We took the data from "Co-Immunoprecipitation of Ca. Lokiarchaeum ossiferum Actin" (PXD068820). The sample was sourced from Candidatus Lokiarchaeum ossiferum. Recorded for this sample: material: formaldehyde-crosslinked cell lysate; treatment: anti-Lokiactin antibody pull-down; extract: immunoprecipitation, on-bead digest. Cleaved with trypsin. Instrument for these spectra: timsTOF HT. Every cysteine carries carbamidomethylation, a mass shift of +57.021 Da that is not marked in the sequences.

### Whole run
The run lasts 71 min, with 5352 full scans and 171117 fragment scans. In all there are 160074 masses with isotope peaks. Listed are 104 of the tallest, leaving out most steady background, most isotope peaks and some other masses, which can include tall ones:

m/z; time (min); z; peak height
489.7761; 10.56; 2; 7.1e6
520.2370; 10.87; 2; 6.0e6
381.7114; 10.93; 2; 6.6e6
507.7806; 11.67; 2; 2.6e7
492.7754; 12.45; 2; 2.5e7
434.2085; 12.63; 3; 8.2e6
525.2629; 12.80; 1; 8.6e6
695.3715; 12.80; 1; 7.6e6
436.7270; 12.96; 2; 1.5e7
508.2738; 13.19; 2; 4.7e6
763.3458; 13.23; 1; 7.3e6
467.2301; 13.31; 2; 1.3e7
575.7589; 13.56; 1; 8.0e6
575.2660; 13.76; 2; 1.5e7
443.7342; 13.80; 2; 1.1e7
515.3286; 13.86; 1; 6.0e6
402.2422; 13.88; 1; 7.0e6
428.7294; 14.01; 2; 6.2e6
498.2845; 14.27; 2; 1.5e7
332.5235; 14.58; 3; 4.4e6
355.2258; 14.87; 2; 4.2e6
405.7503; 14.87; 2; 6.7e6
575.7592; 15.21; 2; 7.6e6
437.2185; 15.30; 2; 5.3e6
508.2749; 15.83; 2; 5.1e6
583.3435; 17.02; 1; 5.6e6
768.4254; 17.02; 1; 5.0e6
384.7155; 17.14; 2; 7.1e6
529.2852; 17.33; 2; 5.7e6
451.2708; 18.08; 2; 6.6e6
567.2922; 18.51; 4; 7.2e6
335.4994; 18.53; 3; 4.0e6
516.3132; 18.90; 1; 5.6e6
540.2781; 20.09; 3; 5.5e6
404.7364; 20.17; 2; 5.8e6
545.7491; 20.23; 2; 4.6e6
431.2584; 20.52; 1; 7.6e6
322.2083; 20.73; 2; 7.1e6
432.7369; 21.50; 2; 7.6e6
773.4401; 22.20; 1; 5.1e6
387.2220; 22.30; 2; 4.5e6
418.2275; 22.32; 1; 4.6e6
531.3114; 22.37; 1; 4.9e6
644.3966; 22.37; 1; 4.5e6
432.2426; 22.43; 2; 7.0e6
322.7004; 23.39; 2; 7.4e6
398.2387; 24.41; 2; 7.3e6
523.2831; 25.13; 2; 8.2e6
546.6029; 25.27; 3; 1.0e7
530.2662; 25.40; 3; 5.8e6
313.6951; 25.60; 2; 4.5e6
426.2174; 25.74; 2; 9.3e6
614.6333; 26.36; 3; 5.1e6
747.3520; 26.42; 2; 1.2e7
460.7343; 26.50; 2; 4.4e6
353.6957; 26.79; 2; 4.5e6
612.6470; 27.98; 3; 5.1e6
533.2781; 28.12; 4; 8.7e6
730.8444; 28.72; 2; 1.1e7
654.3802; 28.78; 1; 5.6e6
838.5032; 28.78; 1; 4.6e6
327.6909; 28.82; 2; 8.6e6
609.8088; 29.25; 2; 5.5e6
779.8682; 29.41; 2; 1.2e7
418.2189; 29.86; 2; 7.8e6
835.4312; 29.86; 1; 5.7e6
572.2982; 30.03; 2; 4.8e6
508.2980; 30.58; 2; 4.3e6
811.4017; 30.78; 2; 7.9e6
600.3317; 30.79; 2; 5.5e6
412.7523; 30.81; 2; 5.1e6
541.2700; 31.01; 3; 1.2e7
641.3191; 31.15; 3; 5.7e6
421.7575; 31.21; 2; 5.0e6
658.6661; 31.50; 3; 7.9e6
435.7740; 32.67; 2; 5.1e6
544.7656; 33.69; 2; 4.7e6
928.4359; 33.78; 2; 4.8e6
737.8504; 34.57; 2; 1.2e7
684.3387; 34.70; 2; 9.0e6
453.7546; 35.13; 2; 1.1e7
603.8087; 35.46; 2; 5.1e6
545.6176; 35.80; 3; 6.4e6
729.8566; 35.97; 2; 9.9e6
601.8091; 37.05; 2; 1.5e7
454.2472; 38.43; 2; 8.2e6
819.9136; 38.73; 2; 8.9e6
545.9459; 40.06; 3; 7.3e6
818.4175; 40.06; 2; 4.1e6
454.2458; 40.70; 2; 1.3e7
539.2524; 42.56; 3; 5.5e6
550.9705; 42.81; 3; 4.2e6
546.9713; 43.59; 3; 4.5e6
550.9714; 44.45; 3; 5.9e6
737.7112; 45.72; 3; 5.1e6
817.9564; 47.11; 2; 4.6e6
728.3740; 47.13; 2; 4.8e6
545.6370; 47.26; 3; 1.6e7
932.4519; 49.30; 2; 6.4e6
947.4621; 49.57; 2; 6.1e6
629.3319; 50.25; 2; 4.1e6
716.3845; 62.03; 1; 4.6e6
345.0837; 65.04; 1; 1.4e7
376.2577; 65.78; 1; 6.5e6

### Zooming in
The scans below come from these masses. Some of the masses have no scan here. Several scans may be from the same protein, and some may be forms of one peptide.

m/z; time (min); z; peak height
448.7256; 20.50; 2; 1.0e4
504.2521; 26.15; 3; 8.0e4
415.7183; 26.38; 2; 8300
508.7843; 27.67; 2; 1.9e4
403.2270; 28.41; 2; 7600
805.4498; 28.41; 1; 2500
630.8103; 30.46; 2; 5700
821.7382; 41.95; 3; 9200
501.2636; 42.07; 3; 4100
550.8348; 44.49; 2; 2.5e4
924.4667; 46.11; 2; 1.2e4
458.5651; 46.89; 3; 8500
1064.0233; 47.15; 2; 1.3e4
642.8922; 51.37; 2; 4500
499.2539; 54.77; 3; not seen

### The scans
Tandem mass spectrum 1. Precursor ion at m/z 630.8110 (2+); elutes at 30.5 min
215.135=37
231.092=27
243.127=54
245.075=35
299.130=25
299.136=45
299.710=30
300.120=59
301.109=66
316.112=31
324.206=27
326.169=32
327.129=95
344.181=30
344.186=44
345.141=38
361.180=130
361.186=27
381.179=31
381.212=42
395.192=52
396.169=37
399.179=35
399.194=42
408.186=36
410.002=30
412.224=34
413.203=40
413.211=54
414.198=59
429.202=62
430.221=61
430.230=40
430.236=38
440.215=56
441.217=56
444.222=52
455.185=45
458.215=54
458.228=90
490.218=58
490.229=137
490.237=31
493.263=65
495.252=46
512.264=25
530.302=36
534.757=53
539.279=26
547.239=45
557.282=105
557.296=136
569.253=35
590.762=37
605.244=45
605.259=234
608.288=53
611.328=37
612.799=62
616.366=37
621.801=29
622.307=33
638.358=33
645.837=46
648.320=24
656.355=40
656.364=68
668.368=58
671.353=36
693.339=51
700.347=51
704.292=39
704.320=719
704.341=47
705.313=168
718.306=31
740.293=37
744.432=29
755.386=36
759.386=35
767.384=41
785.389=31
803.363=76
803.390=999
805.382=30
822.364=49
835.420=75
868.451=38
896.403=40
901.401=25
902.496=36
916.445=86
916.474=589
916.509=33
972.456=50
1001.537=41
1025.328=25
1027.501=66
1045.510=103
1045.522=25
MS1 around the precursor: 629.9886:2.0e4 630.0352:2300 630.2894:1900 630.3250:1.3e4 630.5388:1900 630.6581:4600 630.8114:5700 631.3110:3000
Sequences that fit:
  GGTELVVDEADR (confident, 99%)
Source protein: Thermosome subunit alpha (NEF87_003649, A0ABY6HV21)
What each peak is: 245.075 int. DE; 316.112 int. DEA; 326.169 int. TEL-H2O; 327.129 b4-H2O; 344.181 int. TEL; 345.141 b4; 361.180 y3; 430.230 a5; 440.215 b5-H2O; 458.228 b5; 490.229 y4; 539.279 b6-H2O; 557.296 b6; 605.259 y5; 621.801 precursor-H2O(2+); 622.307 precursor-H2O(2+) iso1; 638.358 b7-H2O; 656.364 b7; 704.320 y6; 785.389 y7-H2O; 803.390 y7; 916.474 y8; 1027.501 y9-H2O; 1045.510 y9

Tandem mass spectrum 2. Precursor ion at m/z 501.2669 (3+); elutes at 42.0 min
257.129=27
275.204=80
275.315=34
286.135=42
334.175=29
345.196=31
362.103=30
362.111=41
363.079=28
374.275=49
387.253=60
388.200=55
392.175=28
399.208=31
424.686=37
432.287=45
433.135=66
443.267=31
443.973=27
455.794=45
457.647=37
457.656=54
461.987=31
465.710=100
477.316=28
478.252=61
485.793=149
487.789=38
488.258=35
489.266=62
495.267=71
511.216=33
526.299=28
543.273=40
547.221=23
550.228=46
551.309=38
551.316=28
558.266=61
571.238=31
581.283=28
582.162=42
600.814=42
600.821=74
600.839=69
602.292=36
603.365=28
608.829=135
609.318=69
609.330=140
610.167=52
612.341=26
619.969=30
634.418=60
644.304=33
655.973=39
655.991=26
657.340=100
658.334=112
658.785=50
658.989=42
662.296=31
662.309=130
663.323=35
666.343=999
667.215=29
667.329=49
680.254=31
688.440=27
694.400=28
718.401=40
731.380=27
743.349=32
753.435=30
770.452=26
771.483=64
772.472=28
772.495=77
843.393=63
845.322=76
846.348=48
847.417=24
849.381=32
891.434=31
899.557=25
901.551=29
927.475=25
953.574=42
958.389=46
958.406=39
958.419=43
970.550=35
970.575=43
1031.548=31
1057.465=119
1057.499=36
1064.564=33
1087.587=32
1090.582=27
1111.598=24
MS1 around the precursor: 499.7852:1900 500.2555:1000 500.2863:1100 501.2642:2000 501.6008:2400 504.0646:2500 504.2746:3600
Sequences that fit:
  GIDDMAQHFLVKK (confident, 99%)
Source protein: Thermosome subunit alpha (NEF87_003649, A0ABY6HV21)
What each peak is: 275.204 y2; 286.135 b3; 362.103 int. DDM; 374.275 y3; 433.135 int. DDMA; 485.793 y8(2+); 495.267 precursor-H2O(3+); 551.316 y9(2+); 608.829 y10(2+); 609.330 y10(2+) iso1; 634.418 y5; 657.340 y11-H2O(2+); 666.343 y11(2+); 771.483 y6; 899.557 y7; 953.574 y8-NH3; 970.575 y8

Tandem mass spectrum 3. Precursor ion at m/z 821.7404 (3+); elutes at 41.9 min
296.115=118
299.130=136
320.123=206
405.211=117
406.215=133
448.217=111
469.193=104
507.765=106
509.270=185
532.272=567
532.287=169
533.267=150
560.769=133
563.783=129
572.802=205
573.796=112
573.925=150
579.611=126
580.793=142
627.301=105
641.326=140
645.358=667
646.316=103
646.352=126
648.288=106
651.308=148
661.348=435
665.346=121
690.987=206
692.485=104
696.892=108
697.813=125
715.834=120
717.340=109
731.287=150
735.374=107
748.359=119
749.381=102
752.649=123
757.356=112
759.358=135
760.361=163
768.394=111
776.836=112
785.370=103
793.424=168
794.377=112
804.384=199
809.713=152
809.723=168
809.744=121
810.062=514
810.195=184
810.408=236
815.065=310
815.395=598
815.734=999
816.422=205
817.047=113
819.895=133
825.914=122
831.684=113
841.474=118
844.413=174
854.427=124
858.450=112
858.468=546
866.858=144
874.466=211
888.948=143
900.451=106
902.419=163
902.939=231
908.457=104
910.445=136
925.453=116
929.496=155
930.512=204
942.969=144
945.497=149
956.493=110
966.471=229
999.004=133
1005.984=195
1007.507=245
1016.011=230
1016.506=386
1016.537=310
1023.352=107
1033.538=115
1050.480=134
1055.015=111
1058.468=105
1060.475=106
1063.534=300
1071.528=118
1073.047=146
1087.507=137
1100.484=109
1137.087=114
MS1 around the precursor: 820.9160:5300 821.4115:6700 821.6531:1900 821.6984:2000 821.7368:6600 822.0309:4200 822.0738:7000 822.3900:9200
Sequences that fit: no reliable match

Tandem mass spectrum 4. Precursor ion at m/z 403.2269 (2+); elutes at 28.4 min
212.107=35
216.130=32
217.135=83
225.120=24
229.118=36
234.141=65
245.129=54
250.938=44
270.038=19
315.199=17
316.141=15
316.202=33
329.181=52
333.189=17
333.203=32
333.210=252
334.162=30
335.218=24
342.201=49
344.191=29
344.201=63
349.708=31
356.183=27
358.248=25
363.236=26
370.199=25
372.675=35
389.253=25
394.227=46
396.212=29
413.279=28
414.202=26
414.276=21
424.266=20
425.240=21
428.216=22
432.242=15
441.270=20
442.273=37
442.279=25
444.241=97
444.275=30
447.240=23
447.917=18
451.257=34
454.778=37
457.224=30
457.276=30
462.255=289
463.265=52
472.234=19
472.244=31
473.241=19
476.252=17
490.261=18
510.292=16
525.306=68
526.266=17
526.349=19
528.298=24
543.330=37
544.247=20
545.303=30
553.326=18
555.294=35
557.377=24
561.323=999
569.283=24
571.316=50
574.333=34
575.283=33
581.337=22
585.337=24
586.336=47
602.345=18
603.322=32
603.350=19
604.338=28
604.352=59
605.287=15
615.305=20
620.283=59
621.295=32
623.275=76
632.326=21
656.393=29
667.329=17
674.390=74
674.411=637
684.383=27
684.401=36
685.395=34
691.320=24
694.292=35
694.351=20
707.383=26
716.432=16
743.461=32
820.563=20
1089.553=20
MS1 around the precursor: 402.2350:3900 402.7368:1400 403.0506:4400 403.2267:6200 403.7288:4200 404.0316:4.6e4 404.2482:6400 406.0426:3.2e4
Sequences that fit:
  MLVEVSK (fairly confident, 95%)
Source protein: Thermosome subunit alpha (NEF87_003649, A0ABY6HV21)
What each peak is: 217.135 a2; 229.118 int. VE; 234.141 y2; 245.129 b2; 315.199 y3-H2O; 316.202 a3; 333.210 y3; 342.201 int. LVE; 344.201 b3; 394.227 precursor-H2O(2+); 441.270 int. LVEV; 444.241 y4-H2O; 462.255 y4; 473.241 b4; 561.323 y5; 656.393 y6-H2O; 674.411 y6

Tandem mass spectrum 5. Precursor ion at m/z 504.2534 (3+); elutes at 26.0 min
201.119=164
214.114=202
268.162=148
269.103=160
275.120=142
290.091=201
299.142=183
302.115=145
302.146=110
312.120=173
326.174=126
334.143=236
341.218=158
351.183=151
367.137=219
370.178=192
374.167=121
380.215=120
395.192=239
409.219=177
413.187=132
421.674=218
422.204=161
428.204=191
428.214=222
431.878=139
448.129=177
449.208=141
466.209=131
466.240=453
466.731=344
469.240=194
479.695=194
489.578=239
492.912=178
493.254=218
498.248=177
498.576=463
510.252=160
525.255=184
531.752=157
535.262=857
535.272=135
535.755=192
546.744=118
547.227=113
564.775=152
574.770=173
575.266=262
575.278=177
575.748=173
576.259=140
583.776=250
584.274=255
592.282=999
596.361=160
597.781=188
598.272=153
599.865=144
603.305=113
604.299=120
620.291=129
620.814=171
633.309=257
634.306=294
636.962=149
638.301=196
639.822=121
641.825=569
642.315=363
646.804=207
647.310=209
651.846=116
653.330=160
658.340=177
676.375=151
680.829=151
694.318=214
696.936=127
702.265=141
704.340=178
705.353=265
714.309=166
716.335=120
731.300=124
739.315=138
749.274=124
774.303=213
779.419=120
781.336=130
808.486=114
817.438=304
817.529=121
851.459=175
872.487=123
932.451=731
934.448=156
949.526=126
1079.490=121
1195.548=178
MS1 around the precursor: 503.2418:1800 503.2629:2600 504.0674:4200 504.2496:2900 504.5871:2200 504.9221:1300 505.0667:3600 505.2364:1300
Sequences that fit:
  DIVNHDITHQYR (confident, 99%)
Source protein: MalT-like TPR region domain-containing protein (NEF87_001139, A0ABY6HQJ5)
What each peak is: 201.119 a2; 367.137 int. NHD; 395.192 b7-H2O(2+); 409.219 y6(2+); 428.214 y10(3+); 449.208 y3-NH3; 466.240 y3; 466.731 y7(2+); 498.248 precursor-H2O(3+); 498.576 precursor-NH3(3+); 535.262 y8(2+); 583.776 y9-NH3(2+); 584.274 y9-NH3(2+) iso1; 592.282 y9(2+); 603.305 y4; 633.309 y10-NH3(2+); 641.825 y10(2+); 694.318 b6; 704.340 y5; 817.438 y6; 932.451 y7

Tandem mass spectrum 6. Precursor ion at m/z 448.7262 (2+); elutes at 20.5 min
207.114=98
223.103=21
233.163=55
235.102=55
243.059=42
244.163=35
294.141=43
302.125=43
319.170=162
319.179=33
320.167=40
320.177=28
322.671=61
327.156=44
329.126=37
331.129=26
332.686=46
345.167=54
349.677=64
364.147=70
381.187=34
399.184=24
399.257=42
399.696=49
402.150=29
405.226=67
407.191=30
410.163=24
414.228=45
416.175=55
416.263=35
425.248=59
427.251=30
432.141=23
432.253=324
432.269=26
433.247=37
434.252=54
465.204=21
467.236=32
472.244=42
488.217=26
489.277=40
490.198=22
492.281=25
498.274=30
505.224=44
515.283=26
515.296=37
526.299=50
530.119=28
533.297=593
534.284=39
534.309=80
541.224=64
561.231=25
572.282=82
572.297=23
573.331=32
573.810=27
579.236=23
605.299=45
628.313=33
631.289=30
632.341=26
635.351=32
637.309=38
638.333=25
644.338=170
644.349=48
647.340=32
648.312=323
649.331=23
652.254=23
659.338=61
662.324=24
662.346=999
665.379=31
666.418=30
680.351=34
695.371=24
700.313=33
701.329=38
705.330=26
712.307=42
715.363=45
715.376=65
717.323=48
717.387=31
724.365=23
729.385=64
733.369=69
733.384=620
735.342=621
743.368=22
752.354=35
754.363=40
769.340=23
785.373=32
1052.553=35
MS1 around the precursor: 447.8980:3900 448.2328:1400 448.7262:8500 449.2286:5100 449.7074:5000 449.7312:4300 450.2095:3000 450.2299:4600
Sequences that fit:
  YAETLSGR (confident, 99%)
Source protein: Thermosome subunit alpha (NEF87_003649, A0ABY6HV21)
What each peak is: 207.114 a2; 235.102 b2; 319.170 y3; 322.671 y6-H2O(2+); 364.147 b3; 432.253 y4; 465.204 b4; 515.296 y5-H2O; 533.297 y5; 644.338 y6-H2O; 662.346 y6; 715.376 y7-H2O; 733.384 y7

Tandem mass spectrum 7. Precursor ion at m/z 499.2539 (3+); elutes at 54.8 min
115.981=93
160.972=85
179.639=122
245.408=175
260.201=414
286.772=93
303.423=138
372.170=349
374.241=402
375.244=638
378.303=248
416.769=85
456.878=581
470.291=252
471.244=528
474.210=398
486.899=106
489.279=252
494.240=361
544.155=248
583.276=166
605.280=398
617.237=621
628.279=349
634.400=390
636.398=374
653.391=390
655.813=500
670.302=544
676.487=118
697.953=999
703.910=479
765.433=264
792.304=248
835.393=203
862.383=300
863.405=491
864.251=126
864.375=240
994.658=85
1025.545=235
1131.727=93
Sequences that fit:
  FSHVFDEFLNIK (leaning, 65%)
Source protein: MalT-like TPR region domain-containing protein (NEF87_001139, A0ABY6HQJ5), if the peptide is right
What each peak is: 260.201 y2; 372.170 b3; 374.241 y3; 470.291 y4-NH3; 471.244 b4; 634.400 y5; 862.383 b7; 1025.545 y8

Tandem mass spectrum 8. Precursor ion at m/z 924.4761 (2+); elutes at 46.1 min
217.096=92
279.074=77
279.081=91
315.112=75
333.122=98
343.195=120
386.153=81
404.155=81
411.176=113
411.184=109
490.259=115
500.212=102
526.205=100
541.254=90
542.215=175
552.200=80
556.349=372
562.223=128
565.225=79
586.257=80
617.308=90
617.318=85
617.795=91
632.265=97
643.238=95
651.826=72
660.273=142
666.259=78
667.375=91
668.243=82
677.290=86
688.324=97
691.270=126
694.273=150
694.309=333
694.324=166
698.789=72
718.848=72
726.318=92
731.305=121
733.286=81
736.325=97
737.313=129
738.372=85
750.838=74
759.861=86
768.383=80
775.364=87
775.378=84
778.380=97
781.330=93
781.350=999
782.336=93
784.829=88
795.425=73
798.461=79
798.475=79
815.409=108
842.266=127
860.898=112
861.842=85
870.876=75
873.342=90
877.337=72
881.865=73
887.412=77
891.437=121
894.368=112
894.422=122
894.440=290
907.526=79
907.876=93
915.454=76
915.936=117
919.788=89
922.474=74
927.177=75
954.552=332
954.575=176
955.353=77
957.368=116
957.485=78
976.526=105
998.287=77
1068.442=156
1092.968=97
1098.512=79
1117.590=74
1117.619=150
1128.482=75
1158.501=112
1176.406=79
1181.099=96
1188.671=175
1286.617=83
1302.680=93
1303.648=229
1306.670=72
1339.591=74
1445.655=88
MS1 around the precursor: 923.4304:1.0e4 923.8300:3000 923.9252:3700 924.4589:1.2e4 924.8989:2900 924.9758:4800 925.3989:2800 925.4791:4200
Sequences that fit:
  VENDMAAYGVIEPVNVK (leaning, 80%)
Source protein: Thermosome subunit alpha (NEF87_003649, A0ABY6HV21), if the peptide is right
What each peak is: 343.195 y3-NH3; 556.349 y5; 643.238 b6-NH3; 660.273 b6; 667.375 y6-H2O; 731.305 b7; 798.475 y7; 877.337 b8-NH3; 894.368 b8; 915.454 precursor-H2O(2+); 915.936 precursor-NH3(2+); 954.552 y9; 1117.619 y10; 1188.671 y11

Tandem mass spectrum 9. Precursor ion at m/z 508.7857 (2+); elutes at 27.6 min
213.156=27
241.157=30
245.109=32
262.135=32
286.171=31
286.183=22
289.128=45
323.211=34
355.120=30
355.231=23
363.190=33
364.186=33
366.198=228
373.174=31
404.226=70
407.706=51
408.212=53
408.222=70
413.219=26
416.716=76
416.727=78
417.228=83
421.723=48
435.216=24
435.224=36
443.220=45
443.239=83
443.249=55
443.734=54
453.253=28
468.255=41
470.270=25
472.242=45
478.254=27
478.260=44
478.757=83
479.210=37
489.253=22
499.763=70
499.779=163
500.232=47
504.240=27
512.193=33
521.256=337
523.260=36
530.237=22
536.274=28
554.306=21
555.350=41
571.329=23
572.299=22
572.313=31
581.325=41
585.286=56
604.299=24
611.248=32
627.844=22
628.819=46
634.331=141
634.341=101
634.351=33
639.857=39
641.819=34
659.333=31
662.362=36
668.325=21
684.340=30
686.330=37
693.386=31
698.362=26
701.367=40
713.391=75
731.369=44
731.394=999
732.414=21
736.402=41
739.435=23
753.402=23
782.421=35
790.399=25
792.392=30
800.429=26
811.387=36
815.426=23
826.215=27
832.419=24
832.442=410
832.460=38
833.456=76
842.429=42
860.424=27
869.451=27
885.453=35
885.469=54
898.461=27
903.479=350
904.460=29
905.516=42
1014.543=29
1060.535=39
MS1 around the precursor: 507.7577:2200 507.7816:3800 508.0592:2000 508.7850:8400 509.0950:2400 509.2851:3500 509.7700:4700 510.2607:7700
Sequences that fit:
  IATPISATDK (confident, 99%)
Source protein: Thermosome subunit alpha (NEF87_003649, A0ABY6HV21)
What each peak is: 245.109 y2-NH3; 262.135 y2; 286.171 b3; 363.190 y3; 366.198 y7(2+); 408.212 y8-NH3(2+); 416.727 y8(2+); 417.228 y8(2+) iso1; 443.239 y9-H2O(2+); 443.734 y9-NH3(2+); 499.779 precursor-H2O(2+); 521.256 y5; 585.286 int. PISATD; 634.341 y6; 713.391 y7-H2O; 731.394 y7; 815.426 y8-NH3; 832.442 y8; 885.469 y9-H2O; 903.479 y9

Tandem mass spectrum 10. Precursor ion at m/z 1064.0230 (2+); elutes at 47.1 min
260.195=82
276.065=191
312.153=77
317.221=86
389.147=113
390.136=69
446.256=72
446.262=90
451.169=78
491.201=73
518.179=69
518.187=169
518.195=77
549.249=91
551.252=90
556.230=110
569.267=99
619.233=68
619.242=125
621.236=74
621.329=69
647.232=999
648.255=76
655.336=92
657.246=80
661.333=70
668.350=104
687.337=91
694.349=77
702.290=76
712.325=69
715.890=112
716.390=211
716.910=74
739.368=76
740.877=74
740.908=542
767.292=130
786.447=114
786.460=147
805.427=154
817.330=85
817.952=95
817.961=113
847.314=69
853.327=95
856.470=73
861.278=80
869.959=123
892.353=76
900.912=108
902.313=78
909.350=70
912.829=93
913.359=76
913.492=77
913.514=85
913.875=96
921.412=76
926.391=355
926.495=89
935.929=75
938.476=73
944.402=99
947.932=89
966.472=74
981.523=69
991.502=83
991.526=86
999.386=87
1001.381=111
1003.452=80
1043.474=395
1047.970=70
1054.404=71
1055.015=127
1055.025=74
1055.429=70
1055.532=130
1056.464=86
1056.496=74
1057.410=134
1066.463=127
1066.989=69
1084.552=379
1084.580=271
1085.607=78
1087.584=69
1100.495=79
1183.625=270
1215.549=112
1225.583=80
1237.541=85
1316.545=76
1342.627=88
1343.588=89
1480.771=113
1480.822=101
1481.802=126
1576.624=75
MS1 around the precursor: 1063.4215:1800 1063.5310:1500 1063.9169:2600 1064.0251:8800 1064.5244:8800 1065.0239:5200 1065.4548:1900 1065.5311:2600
Sequences that fit:
  DCIEEPSIVGGGGAPELEVAK (confident, 99%)
Source protein: Thermosome subunit alpha (NEF87_003649, A0ABY6HV21)
What each peak is: 276.065 b2; 317.221 y3; 389.147 b3; 446.262 y4; 518.195 b4; 619.242 a5; 647.232 b5; 740.908 y16(2+); 805.427 y17(2+); 856.470 y8; 869.959 y18(2+); 913.492 y9; 926.391 b8-H2O; 926.495 y19(2+); 944.402 b8; 1043.474 b9; 1055.015 precursor-H2O(2+); 1084.552 y12; 1100.495 b10; 1183.625 y13; 1480.822 y16

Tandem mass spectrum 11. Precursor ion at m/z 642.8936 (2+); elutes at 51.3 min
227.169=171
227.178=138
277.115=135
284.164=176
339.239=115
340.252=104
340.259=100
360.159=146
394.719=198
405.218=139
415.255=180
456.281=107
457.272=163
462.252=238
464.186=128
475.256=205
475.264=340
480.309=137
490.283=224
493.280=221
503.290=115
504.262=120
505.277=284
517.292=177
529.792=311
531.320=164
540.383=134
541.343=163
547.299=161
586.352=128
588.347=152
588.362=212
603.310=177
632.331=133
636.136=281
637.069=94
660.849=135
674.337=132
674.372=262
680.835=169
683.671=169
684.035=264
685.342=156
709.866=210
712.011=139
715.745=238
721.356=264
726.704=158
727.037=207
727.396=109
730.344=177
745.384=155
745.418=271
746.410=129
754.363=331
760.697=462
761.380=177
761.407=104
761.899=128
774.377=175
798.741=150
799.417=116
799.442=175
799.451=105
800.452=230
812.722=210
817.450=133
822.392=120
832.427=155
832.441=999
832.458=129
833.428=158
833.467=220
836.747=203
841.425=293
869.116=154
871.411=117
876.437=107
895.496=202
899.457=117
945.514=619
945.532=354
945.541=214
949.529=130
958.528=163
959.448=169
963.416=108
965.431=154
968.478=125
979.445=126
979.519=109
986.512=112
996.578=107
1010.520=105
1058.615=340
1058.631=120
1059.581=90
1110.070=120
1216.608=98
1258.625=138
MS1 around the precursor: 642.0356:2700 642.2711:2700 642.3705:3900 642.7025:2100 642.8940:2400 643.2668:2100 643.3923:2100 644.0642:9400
Sequences that fit:
  ILLISAAVEVEK (confident, 99%)
Source protein: Thermosome subunit alpha (NEF87_003649, A0ABY6HV21)
What each peak is: 227.178 b2; 340.259 b3; 504.262 y4; 540.383 b5; 586.352 y11(2+); 674.372 y6; 727.396 y7-H2O; 745.418 y7; 832.441 y8; 945.532 y9; 1058.615 y10

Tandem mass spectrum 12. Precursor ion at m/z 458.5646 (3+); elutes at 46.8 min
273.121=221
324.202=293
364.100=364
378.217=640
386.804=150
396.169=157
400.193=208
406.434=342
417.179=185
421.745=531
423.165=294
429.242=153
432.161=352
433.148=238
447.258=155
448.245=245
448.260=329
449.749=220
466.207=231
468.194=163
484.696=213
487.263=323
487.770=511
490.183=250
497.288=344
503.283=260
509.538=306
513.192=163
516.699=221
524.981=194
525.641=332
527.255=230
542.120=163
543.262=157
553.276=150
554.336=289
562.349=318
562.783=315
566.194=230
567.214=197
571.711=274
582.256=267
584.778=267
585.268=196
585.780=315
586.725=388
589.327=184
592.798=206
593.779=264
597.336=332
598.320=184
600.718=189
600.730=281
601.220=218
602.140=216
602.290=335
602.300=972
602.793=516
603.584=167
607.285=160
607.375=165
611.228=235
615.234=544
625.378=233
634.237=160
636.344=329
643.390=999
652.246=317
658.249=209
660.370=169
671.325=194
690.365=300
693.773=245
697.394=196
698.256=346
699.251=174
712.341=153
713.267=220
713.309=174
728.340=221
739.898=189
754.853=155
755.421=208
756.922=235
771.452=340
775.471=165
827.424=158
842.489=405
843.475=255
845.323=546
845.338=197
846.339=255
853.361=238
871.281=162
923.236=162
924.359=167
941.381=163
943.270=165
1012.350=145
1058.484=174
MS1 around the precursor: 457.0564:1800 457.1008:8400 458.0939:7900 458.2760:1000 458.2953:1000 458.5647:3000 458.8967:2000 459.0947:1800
Against scan 2, this peptide measures about 128.11 Da lighter. Shifted by that mass, divided by the ion's charge: that scan's y6 to 643.390 (y5 here), y7 to 771.452 (y6 here), y8(2+) to 421.745 (y7(2+) here), y9(2+) to 487.263 (y8(2+) here), y11(2+) to 602.300 (y10(2+) here).
Sequences that fit:
  GIDDMAQHFLVK (fairly confident, 90%)
Source protein: Thermosome subunit alpha (NEF87_003649, A0ABY6HV21)
What each peak is: 421.745 y7(2+); 487.263 y8(2+); 593.779 y10-NH3(2+); 602.300 y10(2+); 643.390 y5; 771.452 y6; 842.489 y7

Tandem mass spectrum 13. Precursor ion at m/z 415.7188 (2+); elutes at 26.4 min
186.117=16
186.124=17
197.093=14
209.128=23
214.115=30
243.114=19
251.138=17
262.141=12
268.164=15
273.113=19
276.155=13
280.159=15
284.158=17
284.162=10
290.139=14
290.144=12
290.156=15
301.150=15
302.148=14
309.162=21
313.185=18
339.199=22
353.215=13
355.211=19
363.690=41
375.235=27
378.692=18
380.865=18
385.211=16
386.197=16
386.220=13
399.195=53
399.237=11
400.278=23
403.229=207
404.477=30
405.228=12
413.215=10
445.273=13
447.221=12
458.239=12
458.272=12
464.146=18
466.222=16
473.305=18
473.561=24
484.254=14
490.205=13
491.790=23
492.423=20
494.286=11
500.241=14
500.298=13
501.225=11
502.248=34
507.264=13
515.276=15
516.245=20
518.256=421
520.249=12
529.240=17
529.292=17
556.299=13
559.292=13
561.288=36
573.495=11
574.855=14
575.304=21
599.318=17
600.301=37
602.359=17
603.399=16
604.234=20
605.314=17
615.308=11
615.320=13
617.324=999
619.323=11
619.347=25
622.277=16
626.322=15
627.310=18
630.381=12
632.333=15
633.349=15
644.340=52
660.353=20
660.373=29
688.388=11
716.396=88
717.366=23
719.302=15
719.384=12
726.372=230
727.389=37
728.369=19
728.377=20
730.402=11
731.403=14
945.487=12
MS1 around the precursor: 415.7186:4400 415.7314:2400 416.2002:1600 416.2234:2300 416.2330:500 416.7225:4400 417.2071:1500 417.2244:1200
Sequences that fit:
  NVVDLDR (fairly confident, 95%)
Source protein: Thermosome subunit alpha (NEF87_003649, A0ABY6HV21)
What each peak is: 186.124 a2; 197.093 b2-NH3; 214.115 b2; 290.144 y2; 309.162 y5(2+); 313.185 b3; 386.197 y3-NH3; 403.229 y3; 500.241 y4-H2O; 501.225 y4-NH3; 518.256 y4; 599.318 y5-H2O; 600.301 y5-NH3; 617.324 y5; 716.396 y6

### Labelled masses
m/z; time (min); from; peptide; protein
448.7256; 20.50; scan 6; YAETLSGR; Thermosome subunit alpha (A0ABY6HV21)
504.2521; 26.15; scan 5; DIVNHDITHQYR; MalT-like TPR region domain-containing protein (A0ABY6HQJ5)
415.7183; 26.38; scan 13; NVVDLDR; Thermosome subunit alpha (A0ABY6HV21)
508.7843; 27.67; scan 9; IATPISATDK; Thermosome subunit alpha (A0ABY6HV21)
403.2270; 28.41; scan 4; MLVEVSK; Thermosome subunit alpha (A0ABY6HV21)
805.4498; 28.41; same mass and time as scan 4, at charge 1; MLVEVSK; Thermosome subunit alpha (A0ABY6HV21)
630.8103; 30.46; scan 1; GGTELVVDEADR; Thermosome subunit alpha (A0ABY6HV21)
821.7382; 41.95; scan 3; no label; -
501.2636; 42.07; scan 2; GIDDMAQHFLVKK; Thermosome subunit alpha (A0ABY6HV21)
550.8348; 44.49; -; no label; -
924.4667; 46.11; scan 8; VENDMAAYGVIEPVNVK (uncertain); Thermosome subunit alpha (A0ABY6HV21), if the peptide is right
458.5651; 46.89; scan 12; GIDDMAQHFLVK; Thermosome subunit alpha (A0ABY6HV21)
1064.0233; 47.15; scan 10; DCIEEPSIVGGGGAPELEVAK; Thermosome subunit alpha (A0ABY6HV21)
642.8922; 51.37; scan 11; ILLISAAVEVEK; Thermosome subunit alpha (A0ABY6HV21)
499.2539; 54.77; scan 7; FSHVFDEFLNIK (uncertain); MalT-like TPR region domain-containing protein (A0ABY6HQJ5), if the peptide is right

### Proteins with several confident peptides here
- Scans 1, 2, 4, 6, 9, 10, 11, 12 and 13: 9 peptides of Thermosome subunit alpha (NEF87_003649, A0ABY6HV21). These scans cover residues 81-87, 142-151, 193-199, 239-250, 296-308, 378-389, 400-420 and 425-432 of its 561 residues. Scan 8 may belong here too.